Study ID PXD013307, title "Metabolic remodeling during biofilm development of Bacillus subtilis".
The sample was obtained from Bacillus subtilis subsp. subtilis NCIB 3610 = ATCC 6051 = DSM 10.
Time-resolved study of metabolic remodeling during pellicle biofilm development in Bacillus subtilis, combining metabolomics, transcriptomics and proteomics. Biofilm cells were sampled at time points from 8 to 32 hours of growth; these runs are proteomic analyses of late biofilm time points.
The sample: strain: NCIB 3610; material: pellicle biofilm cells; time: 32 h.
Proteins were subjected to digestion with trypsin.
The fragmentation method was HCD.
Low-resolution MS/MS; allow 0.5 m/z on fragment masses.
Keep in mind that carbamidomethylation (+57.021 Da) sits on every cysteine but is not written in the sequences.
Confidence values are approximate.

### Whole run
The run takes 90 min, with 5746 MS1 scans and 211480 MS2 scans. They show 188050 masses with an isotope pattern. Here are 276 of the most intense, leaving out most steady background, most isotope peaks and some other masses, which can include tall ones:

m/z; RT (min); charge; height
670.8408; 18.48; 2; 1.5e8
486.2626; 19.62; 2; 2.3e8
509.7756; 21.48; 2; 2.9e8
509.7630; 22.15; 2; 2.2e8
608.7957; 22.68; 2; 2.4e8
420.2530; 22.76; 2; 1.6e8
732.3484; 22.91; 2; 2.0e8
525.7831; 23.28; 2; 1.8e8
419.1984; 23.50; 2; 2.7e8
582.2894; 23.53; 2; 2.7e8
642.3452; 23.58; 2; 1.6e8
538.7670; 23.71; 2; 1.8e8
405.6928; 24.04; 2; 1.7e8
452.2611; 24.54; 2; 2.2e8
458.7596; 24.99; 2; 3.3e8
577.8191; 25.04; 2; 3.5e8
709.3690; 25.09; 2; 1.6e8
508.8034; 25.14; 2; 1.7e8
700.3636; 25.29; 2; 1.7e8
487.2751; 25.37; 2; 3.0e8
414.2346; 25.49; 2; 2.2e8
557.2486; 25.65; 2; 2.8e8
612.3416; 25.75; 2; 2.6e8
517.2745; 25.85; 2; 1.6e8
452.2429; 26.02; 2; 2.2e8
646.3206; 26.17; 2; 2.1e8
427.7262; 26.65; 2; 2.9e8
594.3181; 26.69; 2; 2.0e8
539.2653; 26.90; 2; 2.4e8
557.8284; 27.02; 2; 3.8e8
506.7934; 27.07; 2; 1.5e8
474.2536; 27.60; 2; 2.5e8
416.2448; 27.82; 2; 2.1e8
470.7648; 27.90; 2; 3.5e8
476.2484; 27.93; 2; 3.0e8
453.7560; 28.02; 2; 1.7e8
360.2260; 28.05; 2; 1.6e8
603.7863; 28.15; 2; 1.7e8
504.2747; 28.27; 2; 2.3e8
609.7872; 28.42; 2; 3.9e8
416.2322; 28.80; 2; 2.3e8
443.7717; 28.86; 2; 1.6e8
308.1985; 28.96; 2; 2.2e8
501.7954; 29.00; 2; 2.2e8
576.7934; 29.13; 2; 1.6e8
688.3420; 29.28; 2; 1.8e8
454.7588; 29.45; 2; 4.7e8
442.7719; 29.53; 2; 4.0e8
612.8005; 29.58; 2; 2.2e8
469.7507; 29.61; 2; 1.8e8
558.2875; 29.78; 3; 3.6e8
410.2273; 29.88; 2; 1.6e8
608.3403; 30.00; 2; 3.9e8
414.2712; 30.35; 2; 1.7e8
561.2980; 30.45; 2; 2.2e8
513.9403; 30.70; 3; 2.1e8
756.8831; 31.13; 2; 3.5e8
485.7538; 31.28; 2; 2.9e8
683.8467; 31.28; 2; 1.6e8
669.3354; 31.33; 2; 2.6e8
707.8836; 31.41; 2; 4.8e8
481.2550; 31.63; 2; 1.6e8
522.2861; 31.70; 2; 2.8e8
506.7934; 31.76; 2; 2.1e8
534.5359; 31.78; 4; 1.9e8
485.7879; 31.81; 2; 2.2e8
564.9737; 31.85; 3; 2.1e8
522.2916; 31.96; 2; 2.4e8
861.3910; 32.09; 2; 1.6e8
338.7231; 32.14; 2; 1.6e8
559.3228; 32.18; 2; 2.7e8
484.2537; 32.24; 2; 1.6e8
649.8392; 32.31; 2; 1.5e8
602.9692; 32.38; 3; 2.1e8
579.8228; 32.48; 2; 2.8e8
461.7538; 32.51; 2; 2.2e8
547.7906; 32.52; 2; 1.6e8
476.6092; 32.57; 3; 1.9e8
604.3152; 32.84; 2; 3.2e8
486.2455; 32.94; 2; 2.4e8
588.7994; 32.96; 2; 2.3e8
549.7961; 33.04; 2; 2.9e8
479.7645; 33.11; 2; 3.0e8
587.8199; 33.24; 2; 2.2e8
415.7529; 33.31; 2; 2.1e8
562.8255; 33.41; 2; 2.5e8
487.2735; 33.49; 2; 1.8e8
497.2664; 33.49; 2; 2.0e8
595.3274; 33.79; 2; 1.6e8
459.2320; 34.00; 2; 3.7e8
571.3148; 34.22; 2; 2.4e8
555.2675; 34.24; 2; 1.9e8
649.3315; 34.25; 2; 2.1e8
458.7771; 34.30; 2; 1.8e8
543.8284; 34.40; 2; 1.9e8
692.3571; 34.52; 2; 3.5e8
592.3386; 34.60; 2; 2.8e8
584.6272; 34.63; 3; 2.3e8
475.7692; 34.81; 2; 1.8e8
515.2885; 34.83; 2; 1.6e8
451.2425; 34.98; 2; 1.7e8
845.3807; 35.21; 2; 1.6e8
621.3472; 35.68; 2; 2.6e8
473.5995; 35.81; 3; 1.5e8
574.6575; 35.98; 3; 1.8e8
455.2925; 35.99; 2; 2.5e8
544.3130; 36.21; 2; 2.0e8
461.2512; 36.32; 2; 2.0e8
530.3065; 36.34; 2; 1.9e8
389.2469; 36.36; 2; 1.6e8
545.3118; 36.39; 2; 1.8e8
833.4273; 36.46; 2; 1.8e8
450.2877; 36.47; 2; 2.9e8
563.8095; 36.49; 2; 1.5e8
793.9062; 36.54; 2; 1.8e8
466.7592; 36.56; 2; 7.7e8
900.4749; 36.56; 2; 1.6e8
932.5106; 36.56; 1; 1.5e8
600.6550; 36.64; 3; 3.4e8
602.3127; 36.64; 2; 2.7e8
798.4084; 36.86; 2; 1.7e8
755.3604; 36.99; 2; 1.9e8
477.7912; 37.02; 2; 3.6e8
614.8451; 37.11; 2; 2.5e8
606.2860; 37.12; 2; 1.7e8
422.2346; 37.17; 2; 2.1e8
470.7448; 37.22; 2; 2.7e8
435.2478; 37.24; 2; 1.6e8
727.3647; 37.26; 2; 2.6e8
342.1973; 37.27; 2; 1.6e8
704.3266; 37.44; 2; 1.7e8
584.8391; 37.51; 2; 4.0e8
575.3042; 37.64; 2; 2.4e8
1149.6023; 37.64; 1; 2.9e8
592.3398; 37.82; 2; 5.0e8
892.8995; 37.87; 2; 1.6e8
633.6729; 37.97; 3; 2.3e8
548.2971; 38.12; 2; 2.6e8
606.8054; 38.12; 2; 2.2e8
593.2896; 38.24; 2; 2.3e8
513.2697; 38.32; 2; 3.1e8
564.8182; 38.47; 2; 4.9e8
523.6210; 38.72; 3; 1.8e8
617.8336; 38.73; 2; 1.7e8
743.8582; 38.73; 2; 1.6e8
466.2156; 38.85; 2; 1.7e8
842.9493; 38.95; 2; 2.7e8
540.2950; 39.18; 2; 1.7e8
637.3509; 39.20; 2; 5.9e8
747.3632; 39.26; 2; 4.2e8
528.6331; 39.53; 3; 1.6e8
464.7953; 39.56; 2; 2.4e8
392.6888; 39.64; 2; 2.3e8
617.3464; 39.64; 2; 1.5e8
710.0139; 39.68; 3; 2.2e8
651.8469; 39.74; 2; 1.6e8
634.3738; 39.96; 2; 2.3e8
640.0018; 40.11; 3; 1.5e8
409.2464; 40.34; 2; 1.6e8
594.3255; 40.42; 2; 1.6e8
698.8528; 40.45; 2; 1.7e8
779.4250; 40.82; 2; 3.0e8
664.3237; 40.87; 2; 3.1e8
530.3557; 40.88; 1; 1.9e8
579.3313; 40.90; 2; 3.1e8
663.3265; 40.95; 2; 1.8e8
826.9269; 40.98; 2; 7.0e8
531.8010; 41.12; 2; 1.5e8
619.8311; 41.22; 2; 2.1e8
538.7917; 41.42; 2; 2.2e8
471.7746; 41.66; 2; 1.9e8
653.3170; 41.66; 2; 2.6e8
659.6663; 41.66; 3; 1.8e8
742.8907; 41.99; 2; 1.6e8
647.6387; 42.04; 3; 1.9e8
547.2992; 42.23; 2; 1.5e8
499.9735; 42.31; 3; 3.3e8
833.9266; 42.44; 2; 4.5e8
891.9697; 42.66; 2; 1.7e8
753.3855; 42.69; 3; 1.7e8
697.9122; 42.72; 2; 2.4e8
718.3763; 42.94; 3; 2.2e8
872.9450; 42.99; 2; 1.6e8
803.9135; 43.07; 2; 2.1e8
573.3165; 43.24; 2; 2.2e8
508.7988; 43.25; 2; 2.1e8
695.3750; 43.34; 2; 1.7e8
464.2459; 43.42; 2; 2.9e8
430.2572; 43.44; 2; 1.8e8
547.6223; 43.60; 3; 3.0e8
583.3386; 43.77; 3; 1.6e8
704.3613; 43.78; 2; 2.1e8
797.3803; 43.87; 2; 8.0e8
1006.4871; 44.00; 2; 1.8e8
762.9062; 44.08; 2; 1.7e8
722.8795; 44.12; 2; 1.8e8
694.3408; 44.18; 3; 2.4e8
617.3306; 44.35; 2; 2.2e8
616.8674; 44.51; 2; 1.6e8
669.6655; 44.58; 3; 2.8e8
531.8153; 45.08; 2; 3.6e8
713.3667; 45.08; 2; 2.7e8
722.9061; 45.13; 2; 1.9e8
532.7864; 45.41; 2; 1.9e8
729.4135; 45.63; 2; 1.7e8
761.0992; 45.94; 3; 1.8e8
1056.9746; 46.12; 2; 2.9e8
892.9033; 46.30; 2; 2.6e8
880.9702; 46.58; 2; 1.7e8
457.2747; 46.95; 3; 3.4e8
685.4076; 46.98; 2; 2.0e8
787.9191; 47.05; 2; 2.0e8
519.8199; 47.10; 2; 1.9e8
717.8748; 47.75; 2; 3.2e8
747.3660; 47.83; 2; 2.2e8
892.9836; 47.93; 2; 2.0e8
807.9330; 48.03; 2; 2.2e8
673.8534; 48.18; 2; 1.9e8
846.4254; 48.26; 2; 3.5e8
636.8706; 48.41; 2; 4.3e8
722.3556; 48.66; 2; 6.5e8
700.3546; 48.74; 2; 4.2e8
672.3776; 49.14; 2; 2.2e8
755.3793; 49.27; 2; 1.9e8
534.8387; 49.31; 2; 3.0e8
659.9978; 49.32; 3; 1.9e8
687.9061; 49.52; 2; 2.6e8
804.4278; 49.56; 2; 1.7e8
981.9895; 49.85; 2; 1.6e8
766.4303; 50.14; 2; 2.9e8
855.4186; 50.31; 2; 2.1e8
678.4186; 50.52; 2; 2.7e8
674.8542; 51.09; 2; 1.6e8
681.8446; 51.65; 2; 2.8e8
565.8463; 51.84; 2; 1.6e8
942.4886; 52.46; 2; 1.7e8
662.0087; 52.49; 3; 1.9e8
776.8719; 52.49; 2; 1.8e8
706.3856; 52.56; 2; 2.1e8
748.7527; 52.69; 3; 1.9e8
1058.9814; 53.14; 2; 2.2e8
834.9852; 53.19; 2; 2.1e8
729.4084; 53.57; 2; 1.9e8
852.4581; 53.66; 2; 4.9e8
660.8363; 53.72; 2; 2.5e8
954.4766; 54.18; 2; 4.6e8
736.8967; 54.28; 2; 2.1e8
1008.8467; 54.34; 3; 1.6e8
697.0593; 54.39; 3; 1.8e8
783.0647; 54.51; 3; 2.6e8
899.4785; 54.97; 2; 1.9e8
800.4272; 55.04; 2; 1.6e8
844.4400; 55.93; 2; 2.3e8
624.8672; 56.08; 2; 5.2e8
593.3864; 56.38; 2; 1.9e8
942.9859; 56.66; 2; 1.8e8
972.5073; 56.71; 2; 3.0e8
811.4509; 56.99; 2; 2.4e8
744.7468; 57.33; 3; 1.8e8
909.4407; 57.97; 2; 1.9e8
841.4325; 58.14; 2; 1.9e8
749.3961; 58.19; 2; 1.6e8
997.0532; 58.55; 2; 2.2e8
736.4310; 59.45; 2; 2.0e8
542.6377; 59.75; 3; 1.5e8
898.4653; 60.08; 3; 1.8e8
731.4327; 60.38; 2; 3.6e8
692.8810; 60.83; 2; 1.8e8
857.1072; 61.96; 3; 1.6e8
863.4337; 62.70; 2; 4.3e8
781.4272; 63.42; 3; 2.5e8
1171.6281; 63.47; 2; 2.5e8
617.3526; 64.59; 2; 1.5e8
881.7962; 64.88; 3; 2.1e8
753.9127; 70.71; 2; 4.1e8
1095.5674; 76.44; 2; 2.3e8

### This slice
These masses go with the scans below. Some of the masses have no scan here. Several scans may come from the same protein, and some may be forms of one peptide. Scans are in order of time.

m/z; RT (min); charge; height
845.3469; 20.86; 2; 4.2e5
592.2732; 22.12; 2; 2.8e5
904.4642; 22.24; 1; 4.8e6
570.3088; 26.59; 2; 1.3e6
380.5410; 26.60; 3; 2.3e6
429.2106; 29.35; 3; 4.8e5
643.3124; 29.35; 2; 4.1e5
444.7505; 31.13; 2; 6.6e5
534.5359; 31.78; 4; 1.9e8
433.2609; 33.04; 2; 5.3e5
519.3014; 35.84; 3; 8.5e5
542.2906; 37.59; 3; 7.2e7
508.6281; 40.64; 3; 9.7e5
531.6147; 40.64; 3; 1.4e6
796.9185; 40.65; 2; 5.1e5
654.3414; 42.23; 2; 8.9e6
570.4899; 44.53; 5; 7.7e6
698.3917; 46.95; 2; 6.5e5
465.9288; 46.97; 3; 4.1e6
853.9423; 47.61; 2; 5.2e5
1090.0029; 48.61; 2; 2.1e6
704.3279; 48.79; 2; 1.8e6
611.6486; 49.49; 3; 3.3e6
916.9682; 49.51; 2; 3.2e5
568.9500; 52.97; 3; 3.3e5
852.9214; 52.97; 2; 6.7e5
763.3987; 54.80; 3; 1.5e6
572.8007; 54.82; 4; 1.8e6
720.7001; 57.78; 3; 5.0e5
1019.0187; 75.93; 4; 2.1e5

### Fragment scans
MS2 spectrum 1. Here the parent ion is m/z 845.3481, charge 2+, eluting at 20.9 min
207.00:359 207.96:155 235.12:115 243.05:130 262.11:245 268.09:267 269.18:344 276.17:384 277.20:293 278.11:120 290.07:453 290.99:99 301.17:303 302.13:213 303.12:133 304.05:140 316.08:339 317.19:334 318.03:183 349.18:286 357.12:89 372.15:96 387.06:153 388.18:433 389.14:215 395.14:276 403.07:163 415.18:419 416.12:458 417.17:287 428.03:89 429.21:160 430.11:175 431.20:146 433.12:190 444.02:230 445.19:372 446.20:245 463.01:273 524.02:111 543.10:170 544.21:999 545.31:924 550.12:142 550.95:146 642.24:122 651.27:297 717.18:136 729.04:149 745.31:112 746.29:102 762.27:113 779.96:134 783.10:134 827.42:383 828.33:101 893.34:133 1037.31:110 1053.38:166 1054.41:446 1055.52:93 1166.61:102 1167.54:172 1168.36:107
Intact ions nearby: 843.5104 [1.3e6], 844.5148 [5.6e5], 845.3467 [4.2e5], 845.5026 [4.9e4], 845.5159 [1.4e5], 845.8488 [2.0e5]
Top candidate: AYCELCNQTSNSDK, probability 0.99
From: Uncharacterized protein (zpdR, S5DTQ0)
Marked peaks:
m/z 445.19: y4-H2O
m/z 207.00: a2
m/z 651.27: y6
m/z 349.18: y3
m/z 395.14: b3
m/z 262.11: y2
m/z 1053.38: y9
m/z 550.12: y5
m/z 893.34: y8 or b7-H2O
m/z 235.12: b2
m/z 762.27: y7-NH3
m/z 524.02: b4
m/z 1166.61: y10

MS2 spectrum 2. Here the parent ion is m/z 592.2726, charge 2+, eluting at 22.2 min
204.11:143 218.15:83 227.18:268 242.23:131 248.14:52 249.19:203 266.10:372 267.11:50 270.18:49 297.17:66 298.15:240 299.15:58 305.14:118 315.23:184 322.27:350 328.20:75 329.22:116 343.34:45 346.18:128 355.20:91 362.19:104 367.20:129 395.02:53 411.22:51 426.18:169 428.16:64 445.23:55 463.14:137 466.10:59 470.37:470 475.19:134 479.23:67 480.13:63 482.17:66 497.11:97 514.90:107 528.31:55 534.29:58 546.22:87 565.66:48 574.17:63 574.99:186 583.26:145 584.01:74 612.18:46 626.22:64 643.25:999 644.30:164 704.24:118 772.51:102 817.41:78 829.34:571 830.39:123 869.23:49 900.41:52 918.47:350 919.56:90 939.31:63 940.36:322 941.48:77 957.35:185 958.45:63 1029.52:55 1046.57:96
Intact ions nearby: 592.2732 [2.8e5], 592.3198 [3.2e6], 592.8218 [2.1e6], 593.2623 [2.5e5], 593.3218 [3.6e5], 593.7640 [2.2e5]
Top candidate: not identified

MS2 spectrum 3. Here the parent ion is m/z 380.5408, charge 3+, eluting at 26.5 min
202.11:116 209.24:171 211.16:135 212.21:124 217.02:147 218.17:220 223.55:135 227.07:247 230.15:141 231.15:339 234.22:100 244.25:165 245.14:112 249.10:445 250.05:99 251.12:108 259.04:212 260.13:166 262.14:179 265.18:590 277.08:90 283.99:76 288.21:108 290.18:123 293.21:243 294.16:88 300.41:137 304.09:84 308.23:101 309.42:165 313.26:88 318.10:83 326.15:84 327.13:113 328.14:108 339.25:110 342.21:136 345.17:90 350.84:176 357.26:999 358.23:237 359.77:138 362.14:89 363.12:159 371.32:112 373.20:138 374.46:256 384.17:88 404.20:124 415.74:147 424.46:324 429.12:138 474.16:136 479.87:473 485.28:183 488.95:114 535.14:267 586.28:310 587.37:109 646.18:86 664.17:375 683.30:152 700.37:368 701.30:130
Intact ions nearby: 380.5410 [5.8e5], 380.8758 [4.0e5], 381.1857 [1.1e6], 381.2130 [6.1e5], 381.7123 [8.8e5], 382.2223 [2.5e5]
Top candidate: YEFNTKPIK, probability 0.99
From: Uncharacterized protein (zpdR, S5DTQ0)
Marked peaks:
m/z 357.26: y3
m/z 265.18: a2
m/z 700.37: y6
m/z 424.46: y7^2
m/z 586.28: y5
m/z 358.23: y3 isotope
m/z 485.28: y4
m/z 350.84: y6^2
m/z 260.13: y2
m/z 701.30: y6 isotope
m/z 587.37: y5 isotope

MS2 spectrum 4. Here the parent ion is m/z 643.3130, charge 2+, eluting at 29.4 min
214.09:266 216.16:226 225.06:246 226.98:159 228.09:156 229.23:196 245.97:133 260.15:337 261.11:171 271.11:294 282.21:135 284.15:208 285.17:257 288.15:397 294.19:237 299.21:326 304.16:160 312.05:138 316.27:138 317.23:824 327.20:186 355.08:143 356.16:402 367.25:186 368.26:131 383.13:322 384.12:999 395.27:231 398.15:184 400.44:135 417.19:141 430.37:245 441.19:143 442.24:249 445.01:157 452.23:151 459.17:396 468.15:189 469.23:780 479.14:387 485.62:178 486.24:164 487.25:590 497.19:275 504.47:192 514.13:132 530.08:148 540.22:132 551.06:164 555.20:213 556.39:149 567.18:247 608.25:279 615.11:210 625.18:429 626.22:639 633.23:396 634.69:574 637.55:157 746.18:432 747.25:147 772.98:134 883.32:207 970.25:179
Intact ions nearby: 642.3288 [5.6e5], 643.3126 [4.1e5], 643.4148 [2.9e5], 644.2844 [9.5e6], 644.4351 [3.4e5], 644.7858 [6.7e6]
Top candidate: WESHIESELR, probability 0.99
From: Protein EcsB (ecsB, P55340)
Marked peaks:
m/z 317.23: y5^2
m/z 746.18: y6
m/z 288.15: y2 or a2
m/z 633.23: y5
m/z 271.11: y2-NH3
m/z 442.24: y7^2
m/z 883.32: y7
m/z 486.24: y4-H2O or y8^2
m/z 747.25: y6 isotope
m/z 417.19: y3
m/z 540.22: b4

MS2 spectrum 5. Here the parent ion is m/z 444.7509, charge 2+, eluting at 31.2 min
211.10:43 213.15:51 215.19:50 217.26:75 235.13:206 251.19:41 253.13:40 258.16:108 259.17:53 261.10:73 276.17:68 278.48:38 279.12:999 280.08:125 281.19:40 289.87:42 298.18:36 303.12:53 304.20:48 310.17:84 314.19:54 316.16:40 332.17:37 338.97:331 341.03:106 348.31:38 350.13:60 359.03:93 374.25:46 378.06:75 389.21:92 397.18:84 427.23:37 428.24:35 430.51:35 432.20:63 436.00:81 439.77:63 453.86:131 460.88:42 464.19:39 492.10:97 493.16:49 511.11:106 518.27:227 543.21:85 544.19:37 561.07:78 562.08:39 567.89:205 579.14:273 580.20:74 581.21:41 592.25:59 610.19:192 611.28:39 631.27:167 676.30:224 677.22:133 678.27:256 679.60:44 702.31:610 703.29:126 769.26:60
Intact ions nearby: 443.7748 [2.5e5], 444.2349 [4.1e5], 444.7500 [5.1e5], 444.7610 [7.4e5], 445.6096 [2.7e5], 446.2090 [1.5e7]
Top candidate: LVPFEQR, probability 0.35
From: Protein EcsB (ecsB, P55340), if the peptide is right
Marked peaks:
m/z 338.97: y5^2
m/z 579.14: y4
m/z 676.30: y5
m/z 310.17: b3
m/z 436.00: parent-H2O^2
m/z 580.20: y4 isotope
m/z 432.20: y3
m/z 303.12: y2
m/z 213.15: b2

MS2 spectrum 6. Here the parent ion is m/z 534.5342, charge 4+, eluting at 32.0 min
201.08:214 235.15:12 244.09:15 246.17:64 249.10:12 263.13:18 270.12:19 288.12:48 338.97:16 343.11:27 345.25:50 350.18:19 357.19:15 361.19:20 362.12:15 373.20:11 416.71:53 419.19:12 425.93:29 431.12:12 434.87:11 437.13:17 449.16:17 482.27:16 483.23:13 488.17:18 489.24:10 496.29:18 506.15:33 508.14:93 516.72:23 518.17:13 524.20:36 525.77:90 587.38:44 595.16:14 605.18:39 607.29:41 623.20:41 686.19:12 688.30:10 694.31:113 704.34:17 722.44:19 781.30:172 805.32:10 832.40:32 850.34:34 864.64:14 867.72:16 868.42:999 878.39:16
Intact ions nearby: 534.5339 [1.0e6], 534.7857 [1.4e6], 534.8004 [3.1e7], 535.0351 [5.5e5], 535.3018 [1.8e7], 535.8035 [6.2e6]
Top candidate: none found

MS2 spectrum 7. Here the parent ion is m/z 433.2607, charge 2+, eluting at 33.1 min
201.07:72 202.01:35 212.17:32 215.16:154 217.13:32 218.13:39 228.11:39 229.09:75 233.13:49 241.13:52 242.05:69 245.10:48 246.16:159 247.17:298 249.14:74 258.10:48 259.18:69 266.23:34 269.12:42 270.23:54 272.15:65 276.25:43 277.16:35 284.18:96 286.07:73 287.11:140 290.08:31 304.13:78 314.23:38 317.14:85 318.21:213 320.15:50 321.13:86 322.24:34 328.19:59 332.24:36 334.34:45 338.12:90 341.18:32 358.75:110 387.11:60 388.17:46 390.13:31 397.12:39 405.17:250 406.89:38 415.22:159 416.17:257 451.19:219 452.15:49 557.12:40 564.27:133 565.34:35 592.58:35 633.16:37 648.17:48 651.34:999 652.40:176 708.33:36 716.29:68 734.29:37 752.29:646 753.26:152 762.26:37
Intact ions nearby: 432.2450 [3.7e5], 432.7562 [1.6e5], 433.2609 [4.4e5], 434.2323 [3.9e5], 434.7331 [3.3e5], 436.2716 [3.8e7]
Top candidate: ITSILYR, probability 0.99
From: Protein translocase subunit SecY (secY, P16336)
Marked peaks:
m/z 651.34: y5
m/z 752.29: y6
m/z 451.19: y3
m/z 652.40: y5 isotope
m/z 415.22: b4
m/z 215.16: b2
m/z 753.26: y6 isotope
m/z 564.27: y4
m/z 284.18: b3-H2O
m/z 338.12: y2
m/z 321.13: y2-NH3
m/z 317.14: y5-H2O^2
m/z 320.15: y2-H2O
m/z 452.15: y3 isotope
m/z 397.12: b4-H2O
m/z 565.34: y4 isotope

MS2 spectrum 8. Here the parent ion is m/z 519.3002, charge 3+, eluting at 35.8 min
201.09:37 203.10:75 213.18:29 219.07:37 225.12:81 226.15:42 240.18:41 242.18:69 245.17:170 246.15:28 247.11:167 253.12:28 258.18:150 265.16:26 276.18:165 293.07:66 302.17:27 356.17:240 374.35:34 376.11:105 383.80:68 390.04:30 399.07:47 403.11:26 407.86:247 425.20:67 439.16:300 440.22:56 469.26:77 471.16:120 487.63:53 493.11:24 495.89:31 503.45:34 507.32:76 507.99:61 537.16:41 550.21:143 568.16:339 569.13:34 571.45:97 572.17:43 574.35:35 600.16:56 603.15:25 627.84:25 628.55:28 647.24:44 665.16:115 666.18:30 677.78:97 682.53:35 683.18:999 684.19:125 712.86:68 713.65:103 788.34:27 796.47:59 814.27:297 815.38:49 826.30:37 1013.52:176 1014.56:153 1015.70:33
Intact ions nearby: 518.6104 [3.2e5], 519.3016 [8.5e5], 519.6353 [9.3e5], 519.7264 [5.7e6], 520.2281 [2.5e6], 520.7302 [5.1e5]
Top candidate: MAVIKPQVDSIQVK, probability 0.90
From: Membrane protein insertase MisCB (misCB, P54544)
Marked peaks:
m/z 356.17: y3-H2O
m/z 1013.52: y9
m/z 677.78: y12^2
m/z 571.45: y10^2
m/z 507.32: y9^2
m/z 203.10: b2
m/z 574.35: y5
m/z 374.35: y3
m/z 302.17: b3
m/z 788.34: y7
m/z 627.84: y11^2

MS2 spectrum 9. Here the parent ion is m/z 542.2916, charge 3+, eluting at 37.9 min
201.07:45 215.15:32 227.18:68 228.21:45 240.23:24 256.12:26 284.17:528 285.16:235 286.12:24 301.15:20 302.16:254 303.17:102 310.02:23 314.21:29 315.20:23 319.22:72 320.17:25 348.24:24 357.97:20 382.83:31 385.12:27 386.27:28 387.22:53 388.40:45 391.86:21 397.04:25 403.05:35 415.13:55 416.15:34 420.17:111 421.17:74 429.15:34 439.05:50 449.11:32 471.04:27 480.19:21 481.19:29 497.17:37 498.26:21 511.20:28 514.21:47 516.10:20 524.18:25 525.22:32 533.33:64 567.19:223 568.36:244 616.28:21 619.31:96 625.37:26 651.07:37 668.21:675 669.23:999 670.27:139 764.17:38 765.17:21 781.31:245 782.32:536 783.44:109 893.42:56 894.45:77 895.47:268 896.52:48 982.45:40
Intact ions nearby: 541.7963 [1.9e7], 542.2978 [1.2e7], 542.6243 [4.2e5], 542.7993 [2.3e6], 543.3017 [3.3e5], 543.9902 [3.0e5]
Top candidate: unknown

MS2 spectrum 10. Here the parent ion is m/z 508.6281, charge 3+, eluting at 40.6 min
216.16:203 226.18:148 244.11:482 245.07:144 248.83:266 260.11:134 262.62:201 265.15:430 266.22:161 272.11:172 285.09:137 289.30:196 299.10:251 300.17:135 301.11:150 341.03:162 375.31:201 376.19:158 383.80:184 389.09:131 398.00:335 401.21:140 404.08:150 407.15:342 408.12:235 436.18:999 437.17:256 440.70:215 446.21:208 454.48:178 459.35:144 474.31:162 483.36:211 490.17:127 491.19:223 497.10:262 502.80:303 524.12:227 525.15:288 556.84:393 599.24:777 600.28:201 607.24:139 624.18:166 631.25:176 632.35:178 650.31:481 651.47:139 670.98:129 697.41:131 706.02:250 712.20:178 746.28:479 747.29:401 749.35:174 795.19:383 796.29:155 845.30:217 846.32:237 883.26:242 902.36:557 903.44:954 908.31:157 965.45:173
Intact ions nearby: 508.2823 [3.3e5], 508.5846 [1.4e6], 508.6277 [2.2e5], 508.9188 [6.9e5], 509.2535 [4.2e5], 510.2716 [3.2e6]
Top candidate: IANLFTDVPHLRK, probability 0.90
From: Protein EcsB (ecsB, P55340)
Marked peaks:
m/z 650.31: y5
m/z 556.84: y9^2
m/z 502.80: parent-H2O^3
m/z 299.10: b3
m/z 706.02: y12^2
m/z 483.36: y8^2
m/z 375.31: y6^2
m/z 749.35: y6
m/z 965.45: y8
m/z 651.47: y5 isotope

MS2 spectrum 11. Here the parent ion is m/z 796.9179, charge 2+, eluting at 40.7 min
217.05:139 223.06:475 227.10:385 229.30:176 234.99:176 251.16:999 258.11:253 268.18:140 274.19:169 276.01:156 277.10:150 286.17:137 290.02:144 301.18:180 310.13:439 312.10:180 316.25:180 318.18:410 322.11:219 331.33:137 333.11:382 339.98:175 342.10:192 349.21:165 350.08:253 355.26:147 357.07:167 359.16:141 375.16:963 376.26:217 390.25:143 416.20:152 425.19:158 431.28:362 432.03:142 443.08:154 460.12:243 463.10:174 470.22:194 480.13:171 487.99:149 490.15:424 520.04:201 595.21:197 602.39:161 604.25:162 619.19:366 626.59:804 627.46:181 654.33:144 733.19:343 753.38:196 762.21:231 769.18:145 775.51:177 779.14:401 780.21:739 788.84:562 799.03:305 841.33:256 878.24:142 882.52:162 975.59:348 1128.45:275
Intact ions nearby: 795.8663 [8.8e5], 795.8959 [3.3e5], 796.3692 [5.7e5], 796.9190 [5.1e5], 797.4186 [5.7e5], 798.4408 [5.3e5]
Top candidate: LLDTIRFDEDTVR, probability 0.98
From: Iron-uptake system permease protein FeuC (feuC, P40411)
Marked peaks:
m/z 375.16: y3
m/z 626.59: y10^2
m/z 788.84: parent-NH3^2
m/z 490.15: y4
m/z 227.10: b2
m/z 619.19: y5
m/z 841.33: b7-H2O
m/z 376.26: y3 isotope
m/z 342.10: b3
m/z 274.19: y2
m/z 425.19: b4-H2O
m/z 443.08: b4

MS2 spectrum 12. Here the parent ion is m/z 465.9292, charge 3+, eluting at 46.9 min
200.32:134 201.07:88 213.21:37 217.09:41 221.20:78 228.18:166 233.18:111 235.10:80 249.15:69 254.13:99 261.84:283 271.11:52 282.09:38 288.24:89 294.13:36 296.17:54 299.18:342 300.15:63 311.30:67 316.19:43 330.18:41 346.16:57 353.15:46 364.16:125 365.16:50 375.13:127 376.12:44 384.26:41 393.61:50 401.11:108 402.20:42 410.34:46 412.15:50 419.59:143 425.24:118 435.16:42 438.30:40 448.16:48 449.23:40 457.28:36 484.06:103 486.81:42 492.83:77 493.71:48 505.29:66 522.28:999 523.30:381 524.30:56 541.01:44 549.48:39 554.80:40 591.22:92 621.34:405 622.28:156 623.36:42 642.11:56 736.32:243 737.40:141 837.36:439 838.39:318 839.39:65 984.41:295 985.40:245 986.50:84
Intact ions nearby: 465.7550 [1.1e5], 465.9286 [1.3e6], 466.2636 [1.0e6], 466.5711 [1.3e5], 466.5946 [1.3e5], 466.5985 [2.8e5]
Compared with scan 10, this peptide measures about 128.10 Da lighter. The peaks in common include scan 10's b3. Moved by the same mass, divided by the ion's charge: that scan's y5 to 522.28 (y4 here), y6 to 621.34 (y5 here), y8 to 837.36 (y7 here), y8^2 to 419.59 (y7^2 here), y9^2 to 492.83 (y8^2 here).
Top candidate: IANLFTDVPHLR, probability 0.99
From: Protein EcsB (ecsB, P55340)
Marked peaks:
m/z 522.28: y4
m/z 837.36: y7
m/z 621.34: y5
m/z 523.30: y4 isotope
m/z 299.18: b3
m/z 984.41: y8
m/z 261.84: y4^2
m/z 736.32: y6
m/z 622.28: y5 isotope
m/z 419.59: y7^2
m/z 737.40: y6 isotope
m/z 425.24: y3
m/z 288.24: y2
m/z 492.83: y8^2
m/z 505.29: y4-NH3
m/z 412.15: b4
m/z 384.26: a4
m/z 554.80: b10^2
m/z 549.48: y9^2
m/z 282.09: b3-NH3

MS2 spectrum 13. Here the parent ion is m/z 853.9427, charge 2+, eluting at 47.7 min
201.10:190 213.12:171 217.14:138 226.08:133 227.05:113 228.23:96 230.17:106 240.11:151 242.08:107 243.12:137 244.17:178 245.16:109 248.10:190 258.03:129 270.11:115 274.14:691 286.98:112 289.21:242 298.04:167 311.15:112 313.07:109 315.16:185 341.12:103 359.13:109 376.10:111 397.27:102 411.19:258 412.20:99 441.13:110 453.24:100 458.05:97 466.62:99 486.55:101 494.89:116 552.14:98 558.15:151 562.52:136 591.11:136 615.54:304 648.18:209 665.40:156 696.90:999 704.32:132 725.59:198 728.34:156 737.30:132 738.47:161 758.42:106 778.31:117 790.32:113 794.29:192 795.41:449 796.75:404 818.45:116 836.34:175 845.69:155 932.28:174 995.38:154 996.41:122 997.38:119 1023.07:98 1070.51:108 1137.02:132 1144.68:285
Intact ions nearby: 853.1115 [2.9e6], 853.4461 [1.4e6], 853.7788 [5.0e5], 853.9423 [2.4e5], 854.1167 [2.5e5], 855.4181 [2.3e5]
Top candidate: ASVGPPQNDLLGFYTK, probability 0.99
From: Uncharacterized protein YsxE (ysxE, P37964)
Marked peaks:
m/z 696.90: y12^2
m/z 411.19: y3
m/z 725.59: y13^2
m/z 248.10: y2
m/z 315.16: b4
m/z 728.34: y6
m/z 240.11: b3-H2O
m/z 558.15: y4
m/z 258.03: b3
m/z 818.45: y15^2
m/z 1070.51: y9
m/z 230.17: a3 or y2-H2O
m/z 412.20: b5

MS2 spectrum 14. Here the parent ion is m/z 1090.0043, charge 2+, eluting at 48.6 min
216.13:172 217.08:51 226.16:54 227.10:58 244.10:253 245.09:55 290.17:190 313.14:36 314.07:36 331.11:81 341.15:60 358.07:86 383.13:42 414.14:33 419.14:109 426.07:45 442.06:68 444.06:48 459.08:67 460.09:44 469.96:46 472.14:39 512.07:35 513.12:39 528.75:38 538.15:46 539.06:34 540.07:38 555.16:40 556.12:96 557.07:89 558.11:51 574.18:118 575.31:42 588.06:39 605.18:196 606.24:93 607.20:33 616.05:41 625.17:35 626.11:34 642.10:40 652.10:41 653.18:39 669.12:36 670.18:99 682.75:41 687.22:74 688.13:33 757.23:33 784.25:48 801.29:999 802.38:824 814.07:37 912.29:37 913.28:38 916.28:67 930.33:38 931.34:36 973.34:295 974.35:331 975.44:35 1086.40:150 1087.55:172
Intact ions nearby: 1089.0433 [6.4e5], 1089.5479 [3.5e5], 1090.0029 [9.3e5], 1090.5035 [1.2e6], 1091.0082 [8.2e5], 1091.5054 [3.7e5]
Top candidate: NENTDLSGVYIGDPVWEDR, probability 0.99
From: Uncharacterized protein (zpdR, S5DTQ0)
Marked peaks:
m/z 801.29: y6
m/z 973.34: y8
m/z 244.10: b2
m/z 605.18: y4
m/z 290.17: y2
m/z 216.13: a2
m/z 1086.40: y9
m/z 574.18: b5
m/z 419.14: y3
m/z 670.18: b6-NH3
m/z 556.12: b5-H2O
m/z 606.24: y4 isotope
m/z 358.07: b3
m/z 442.06: b4-NH3
m/z 459.08: b4
m/z 916.28: y7
m/z 341.15: b3-NH3
m/z 227.10: b2-NH3
m/z 226.16: b2-H2O
m/z 784.25: y6-NH3
m/z 575.31: b5 isotope
m/z 930.33: b9
m/z 913.28: b9-NH3
m/z 912.29: b9-H2O
m/z 669.12: b6-H2O
m/z 757.23: b7-NH3

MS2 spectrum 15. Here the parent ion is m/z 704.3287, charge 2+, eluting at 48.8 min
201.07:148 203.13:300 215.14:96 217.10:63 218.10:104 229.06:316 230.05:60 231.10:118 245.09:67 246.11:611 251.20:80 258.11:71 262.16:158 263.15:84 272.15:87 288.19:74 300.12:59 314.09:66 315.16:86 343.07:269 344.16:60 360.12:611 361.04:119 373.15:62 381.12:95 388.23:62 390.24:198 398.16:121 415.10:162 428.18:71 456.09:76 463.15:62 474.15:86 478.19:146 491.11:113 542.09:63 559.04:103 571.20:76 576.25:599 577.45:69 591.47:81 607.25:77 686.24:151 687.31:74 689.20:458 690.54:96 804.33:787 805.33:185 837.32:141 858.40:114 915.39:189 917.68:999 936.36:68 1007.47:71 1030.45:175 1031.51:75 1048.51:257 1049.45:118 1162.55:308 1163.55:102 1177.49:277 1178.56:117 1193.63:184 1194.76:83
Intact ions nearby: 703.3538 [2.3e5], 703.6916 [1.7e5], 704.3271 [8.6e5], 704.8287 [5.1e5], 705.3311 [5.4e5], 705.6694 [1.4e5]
Top candidate: MNNMLDIWQSR, probability 0.99
From: Protein EcsB (ecsB, P55340)
Marked peaks:
m/z 917.68: y7
m/z 804.33: y6
m/z 246.11: b2
m/z 360.12: b3
m/z 576.25: y4
m/z 689.20: y5
m/z 229.06: b2-NH3
m/z 1162.55: y9
m/z 343.07: b3-NH3
m/z 1048.51: y8
m/z 390.24: y3
m/z 805.33: y6 isotope
m/z 262.16: y2
m/z 361.04: b3 isotope
m/z 1049.45: y8 isotope
m/z 491.11: b4
m/z 218.10: a2
m/z 1163.55: y9 isotope
m/z 474.15: b4-NH3
m/z 245.09: y2-NH3
m/z 463.15: a4
m/z 373.15: y3-NH3

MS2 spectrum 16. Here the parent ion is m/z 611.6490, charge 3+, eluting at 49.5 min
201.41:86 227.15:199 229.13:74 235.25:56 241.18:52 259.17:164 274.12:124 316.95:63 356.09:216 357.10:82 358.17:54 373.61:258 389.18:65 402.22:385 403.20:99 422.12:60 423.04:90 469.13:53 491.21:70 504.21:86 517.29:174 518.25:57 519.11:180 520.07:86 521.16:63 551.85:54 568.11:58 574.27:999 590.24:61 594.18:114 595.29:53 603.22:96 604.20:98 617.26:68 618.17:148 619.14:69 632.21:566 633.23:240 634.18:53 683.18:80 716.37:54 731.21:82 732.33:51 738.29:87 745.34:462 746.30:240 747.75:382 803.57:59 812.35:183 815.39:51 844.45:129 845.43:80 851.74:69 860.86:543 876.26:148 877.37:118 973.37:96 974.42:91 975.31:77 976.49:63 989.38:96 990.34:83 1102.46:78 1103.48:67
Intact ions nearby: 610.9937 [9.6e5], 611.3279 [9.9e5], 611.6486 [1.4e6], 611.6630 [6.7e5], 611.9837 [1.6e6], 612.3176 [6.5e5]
Top candidate: IPEEYVEEVIDDVRK, probability 0.99
From: Uncharacterized protein (zpdR, S5DTQ0)
Marked peaks:
m/z 574.27: y14^3
m/z 632.21: b5 or y5
m/z 860.86: y14^2
m/z 745.34: y6
m/z 402.22: y3
m/z 747.75: y12^2
m/z 746.30: y6 isotope
m/z 812.35: y13^2
m/z 517.29: y4
m/z 259.17: y4^2
m/z 844.45: y7
m/z 403.20: y3 isotope
m/z 604.20: a5
m/z 989.38: b8
m/z 973.37: y8
m/z 423.04: y7^2
m/z 738.29: y12-H2O^2
m/z 731.21: b6
m/z 845.43: y7 isotope
m/z 1102.46: y9
m/z 1103.48: y9 isotope
m/z 518.25: y4 isotope
m/z 551.85: y9^2
m/z 716.37: b12^2
m/z 469.13: b4

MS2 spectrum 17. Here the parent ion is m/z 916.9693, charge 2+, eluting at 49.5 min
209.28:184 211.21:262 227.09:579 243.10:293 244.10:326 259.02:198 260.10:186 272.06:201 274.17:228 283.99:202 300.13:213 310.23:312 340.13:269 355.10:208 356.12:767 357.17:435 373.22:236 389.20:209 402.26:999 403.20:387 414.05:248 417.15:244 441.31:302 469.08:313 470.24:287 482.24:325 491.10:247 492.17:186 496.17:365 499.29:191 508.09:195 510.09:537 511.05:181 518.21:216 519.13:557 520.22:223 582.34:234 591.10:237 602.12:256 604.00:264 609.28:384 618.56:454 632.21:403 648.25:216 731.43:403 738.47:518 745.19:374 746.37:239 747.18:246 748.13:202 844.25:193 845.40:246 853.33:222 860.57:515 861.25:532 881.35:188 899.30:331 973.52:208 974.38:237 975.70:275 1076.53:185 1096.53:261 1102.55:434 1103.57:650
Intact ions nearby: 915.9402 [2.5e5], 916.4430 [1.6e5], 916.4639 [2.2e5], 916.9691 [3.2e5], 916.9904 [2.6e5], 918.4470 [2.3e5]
The same neutral mass as scan 16, at another charge and at about the same time. The peaks in common include scan 16's b4, b6, y3, y6, y8 and y9.
Top candidate: IPEEYVEEVIDDVRK, probability 0.99
From: Uncharacterized protein (zpdR, S5DTQ0)
Marked peaks:
m/z 402.26: y3
m/z 860.57: y14^2 or b7
m/z 1102.55: y9
m/z 731.43: b6
m/z 632.21: y5 or b5
m/z 403.20: y3 isotope
m/z 745.19: y6
m/z 469.08: b4
m/z 340.13: b3
m/z 211.21: b2
m/z 973.52: y8
m/z 499.29: y4-H2O

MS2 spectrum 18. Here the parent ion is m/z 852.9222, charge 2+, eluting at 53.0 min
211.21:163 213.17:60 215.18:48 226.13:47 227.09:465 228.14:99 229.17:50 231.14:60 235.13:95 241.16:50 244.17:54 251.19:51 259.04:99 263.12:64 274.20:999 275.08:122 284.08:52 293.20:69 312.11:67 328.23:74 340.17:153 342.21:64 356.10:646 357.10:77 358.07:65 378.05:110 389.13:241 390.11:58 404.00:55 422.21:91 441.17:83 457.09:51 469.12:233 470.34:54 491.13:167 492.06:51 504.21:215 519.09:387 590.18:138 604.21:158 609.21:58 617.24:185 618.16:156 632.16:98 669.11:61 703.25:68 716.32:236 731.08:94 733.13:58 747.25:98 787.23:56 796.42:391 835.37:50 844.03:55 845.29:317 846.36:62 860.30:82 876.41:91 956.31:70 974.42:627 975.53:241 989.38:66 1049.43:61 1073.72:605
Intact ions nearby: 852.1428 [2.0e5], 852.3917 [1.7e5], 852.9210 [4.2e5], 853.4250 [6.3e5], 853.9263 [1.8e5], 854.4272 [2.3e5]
Compared with scan 17, this peptide measures about 128.09 Da lighter. Shared peaks include scan 17's b2, b3 and b4. Shifted by that mass: scan 17's y3 to 274.20 (y2 here), y6 to 617.24 (y5 here), y8 to 845.29 (y7 here), y9 to 974.42 (y8 here).
Top candidate: IPEEYVEEVIDDVR, probability 0.99
From: Uncharacterized protein (zpdR, S5DTQ0)
Marked peaks:
m/z 274.20: y2
m/z 974.42: y8
m/z 1073.72: y9
m/z 796.42: y13^2
m/z 845.29: y7
m/z 975.53: y8 isotope
m/z 389.13: y3
m/z 716.32: y6
m/z 469.12: b4
m/z 504.21: y4
m/z 617.24: y5
m/z 211.21: b2
m/z 604.21: a5
m/z 340.17: b3
m/z 632.16: b5
m/z 441.17: a4
m/z 860.30: b7
m/z 703.25: a6
m/z 312.11: a3
m/z 989.38: b8
m/z 846.36: y7 isotope
m/z 390.11: y3 isotope
m/z 844.03: parent-H2O^2

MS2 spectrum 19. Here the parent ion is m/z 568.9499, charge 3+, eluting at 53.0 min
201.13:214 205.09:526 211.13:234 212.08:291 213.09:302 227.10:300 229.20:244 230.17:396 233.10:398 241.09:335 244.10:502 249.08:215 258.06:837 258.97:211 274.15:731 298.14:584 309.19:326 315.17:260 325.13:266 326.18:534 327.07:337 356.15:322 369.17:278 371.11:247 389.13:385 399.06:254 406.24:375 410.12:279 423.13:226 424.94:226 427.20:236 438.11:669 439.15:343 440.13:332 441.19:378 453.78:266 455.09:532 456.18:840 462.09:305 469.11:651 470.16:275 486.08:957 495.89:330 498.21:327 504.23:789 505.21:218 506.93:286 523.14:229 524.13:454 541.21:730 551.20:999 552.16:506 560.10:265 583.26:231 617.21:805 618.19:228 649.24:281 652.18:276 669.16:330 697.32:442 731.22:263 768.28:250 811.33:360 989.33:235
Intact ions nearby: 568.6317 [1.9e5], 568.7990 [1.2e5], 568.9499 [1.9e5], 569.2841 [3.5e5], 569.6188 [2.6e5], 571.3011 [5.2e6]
The same neutral mass as scan 18, at another charge and at about the same time. Shared peaks include that scan's b2, b4, b8, y2, y3, y4 and y5.
Top candidate: IPEEYVEEVIDDVR, probability 0.99
From: Uncharacterized protein (zpdR, S5DTQ0)
Marked peaks:
m/z 617.21: y5
m/z 504.23: y4
m/z 274.15: y2
m/z 469.11: b4
m/z 389.13: y3
m/z 470.16: b4 isotope
m/z 731.22: b6
m/z 371.11: y3-H2O
m/z 989.33: b8
m/z 211.13: b2
m/z 618.19: y5 isotope
m/z 423.13: y7^2
m/z 505.21: y4 isotope

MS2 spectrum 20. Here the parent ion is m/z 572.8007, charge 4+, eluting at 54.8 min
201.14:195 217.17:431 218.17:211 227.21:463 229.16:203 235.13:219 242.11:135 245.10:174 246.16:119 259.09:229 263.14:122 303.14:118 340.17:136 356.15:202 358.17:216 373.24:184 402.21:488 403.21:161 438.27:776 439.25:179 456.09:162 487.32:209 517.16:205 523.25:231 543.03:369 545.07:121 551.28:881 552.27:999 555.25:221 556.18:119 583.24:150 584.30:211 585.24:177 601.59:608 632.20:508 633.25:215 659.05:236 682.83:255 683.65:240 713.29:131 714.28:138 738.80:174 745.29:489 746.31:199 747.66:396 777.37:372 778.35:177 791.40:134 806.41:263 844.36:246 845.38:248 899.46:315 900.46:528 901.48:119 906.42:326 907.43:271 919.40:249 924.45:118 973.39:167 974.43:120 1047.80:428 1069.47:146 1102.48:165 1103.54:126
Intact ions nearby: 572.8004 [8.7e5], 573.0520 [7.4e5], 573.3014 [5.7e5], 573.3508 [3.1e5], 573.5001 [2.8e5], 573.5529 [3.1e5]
Compared with scan 16, the neutral mass is about 455.25 Da heavier. The peaks in common include scan 16's y3, y4, y4^2, y6, y7, y8, y9 and y12^2. Shifted by that mass: scan 16's b4 to 924.45 (b8 here).
Top candidate: EGIRIPEEYVEEVIDDVRK, probability 0.99
From: Uncharacterized protein (zpdR, S5DTQ0)
Marked peaks:
m/z 552.27: y9^2 or b5-NH3
m/z 601.59: y10^2
m/z 632.20: y5
m/z 745.29: y6
m/z 402.21: y3
m/z 747.66: y12^2
m/z 777.37: b7-H2O
m/z 906.42: b8-H2O
m/z 682.83: y11^2
m/z 844.36: y7
m/z 259.09: y4^2
m/z 633.25: y5 isotope
m/z 487.32: y8^2
m/z 517.16: y4
m/z 746.31: y6 isotope
m/z 373.24: y6^2
m/z 973.39: y8
m/z 1102.48: y9
m/z 456.09: b4
m/z 403.21: y3 isotope
m/z 1069.47: b9-H2O
m/z 1103.54: y9 isotope
m/z 974.43: y8 isotope
m/z 924.45: b8
m/z 303.14: y2

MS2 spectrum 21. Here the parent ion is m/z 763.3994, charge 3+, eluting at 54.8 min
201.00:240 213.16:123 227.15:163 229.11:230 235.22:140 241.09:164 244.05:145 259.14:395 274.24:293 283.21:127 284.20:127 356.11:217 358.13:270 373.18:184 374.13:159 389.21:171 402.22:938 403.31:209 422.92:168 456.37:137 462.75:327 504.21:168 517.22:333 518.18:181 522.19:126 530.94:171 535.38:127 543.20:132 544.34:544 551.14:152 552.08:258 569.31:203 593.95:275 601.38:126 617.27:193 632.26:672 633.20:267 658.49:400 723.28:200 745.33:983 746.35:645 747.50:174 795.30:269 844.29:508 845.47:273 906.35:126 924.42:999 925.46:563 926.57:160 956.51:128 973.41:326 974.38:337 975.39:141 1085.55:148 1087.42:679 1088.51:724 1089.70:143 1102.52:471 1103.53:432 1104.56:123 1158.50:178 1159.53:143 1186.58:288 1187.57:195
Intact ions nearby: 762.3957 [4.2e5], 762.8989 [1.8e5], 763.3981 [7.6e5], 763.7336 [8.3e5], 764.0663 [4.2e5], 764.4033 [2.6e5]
The same neutral mass as scan 20, in a different charge state and at about the same time. Recurring here: scan 20's y4^2, y5, y6, y6^2, y7, y8, y9 and y10^2.
Top candidate: EGIRIPEEYVEEVIDDVRK, probability 0.99
From: Uncharacterized protein (zpdR, S5DTQ0)
Marked peaks:
m/z 924.42: b8
m/z 745.33: y6
m/z 402.22: y3
m/z 1087.42: b9
m/z 632.26: y5
m/z 925.46: b8 isotope
m/z 544.34: b9^2
m/z 844.29: y7
m/z 1102.52: y9
m/z 658.49: b11^2
m/z 259.14: y4^2
m/z 517.22: y4
m/z 462.75: b8^2
m/z 973.41: y8
m/z 1186.58: b10
m/z 593.95: b10^2
m/z 845.47: y7 isotope
m/z 795.30: b7
m/z 633.20: y5 isotope
m/z 403.31: y3 isotope
m/z 569.31: b5
m/z 723.28: b12^2
m/z 1187.57: b10 isotope
m/z 373.18: y6^2
m/z 535.38: b9-H2O^2
m/z 906.35: b8-H2O
m/z 601.38: y10^2

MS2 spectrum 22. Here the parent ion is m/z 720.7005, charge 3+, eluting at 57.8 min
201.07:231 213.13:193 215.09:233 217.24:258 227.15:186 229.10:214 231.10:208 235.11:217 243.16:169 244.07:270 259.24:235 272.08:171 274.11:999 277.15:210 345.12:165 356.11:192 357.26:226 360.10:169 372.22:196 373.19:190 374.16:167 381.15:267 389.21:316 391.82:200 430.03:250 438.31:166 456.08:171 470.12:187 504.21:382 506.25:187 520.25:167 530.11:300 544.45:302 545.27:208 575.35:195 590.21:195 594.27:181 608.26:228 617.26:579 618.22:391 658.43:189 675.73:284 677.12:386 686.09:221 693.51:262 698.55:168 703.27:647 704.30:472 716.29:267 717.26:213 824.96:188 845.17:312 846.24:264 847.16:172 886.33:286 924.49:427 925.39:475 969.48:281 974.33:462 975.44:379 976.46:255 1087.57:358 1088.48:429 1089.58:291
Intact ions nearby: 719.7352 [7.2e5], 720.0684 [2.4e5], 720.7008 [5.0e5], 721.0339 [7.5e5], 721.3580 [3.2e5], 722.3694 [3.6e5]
Against scan 20, the neutral mass is about 128.09 Da lighter. The peaks in common include scan 20's b4 and b8. Shifted by that mass: scan 20's y3 to 274.11 (y2 here), y4 to 389.21 (y3 here), y5 to 504.21 (y4 here), y6 to 617.26 (y5 here), y7 to 716.29 (y6 here).
Top candidate: EGIRIPEEYVEEVIDDVR, probability 0.99
From: Uncharacterized protein (zpdR, S5DTQ0)
Marked peaks:
m/z 274.11: y2
m/z 617.26: y5
m/z 974.33: y8
m/z 924.49: b8
m/z 504.21: y4
m/z 1087.57: b9
m/z 389.21: y3
m/z 845.17: y7
m/z 544.45: b9^2
m/z 886.33: b15^2
m/z 716.29: y6
m/z 372.22: y3-NH3
m/z 658.43: b11^2
m/z 594.27: b10^2
m/z 456.08: b4
m/z 272.08: a3

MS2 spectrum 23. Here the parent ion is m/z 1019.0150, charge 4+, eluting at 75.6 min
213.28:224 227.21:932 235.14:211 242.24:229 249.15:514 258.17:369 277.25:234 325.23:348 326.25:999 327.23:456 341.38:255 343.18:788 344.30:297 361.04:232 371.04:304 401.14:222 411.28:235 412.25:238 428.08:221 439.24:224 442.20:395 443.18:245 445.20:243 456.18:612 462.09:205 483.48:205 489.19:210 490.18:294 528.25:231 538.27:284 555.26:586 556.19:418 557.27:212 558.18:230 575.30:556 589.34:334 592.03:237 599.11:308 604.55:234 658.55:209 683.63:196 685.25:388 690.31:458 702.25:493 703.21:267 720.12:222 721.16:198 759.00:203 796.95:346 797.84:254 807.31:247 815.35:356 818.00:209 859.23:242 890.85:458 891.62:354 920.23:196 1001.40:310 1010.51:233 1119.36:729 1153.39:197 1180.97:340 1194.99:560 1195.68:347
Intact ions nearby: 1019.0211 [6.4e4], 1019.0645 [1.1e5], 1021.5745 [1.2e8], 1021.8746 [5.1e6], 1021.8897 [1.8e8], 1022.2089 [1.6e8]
Top candidate: no peptide assigned

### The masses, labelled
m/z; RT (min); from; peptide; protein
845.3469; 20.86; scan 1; AYCELCNQTSNSDK; zpdR
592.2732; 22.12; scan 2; not assigned; -
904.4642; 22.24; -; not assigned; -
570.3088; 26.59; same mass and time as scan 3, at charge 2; YEFNTKPIK; zpdR
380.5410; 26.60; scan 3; YEFNTKPIK; zpdR
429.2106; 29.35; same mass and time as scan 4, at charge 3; WESHIESELR; ecsB
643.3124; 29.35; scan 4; WESHIESELR; ecsB
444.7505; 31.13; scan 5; LVPFEQR (only a guess); ecsB, if the peptide is right
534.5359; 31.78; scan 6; not assigned; -
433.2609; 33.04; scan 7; ITSILYR; secY
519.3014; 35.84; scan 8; MAVIKPQVDSIQVK; misCB
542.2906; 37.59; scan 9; not assigned; -
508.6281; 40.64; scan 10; IANLFTDVPHLRK; ecsB
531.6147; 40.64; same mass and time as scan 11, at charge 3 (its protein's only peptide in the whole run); LLDTIRFDEDTVR; feuC (rests on one peptide)
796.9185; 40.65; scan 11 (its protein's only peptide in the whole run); LLDTIRFDEDTVR; feuC (rests on one peptide)
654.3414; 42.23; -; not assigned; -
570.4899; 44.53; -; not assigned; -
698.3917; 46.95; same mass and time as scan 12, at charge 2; IANLFTDVPHLR; ecsB
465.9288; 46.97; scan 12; IANLFTDVPHLR; ecsB
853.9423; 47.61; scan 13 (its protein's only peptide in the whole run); ASVGPPQNDLLGFYTK; ysxE (rests on one peptide)
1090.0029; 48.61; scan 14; NENTDLSGVYIGDPVWEDR; zpdR
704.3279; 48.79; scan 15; MNNMLDIWQSR; ecsB
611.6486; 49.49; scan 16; IPEEYVEEVIDDVRK; zpdR
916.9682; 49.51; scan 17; IPEEYVEEVIDDVRK; zpdR
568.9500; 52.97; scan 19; IPEEYVEEVIDDVR; zpdR
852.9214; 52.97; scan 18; IPEEYVEEVIDDVR; zpdR
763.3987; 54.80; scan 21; EGIRIPEEYVEEVIDDVRK; zpdR
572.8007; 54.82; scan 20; EGIRIPEEYVEEVIDDVRK; zpdR
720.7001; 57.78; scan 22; EGIRIPEEYVEEVIDDVR; zpdR
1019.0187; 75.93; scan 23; not assigned; -

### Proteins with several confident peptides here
- Scans 1, 3, 14, 16, 17, 18, 19, 20, 21 and 22: 7 peptides of Uncharacterized protein (zpdR, S5DTQ0). These scans cover residues 15-33, 52-60, 65-83 and 86-99 of its 121 residues.
- Scans 4, 10, 12 and 15: 4 peptides of Protein EcsB (ecsB, P55340). These scans cover residues 1-11, 218-227 and 235-247 of its 408 residues. Scan 5 may belong here too.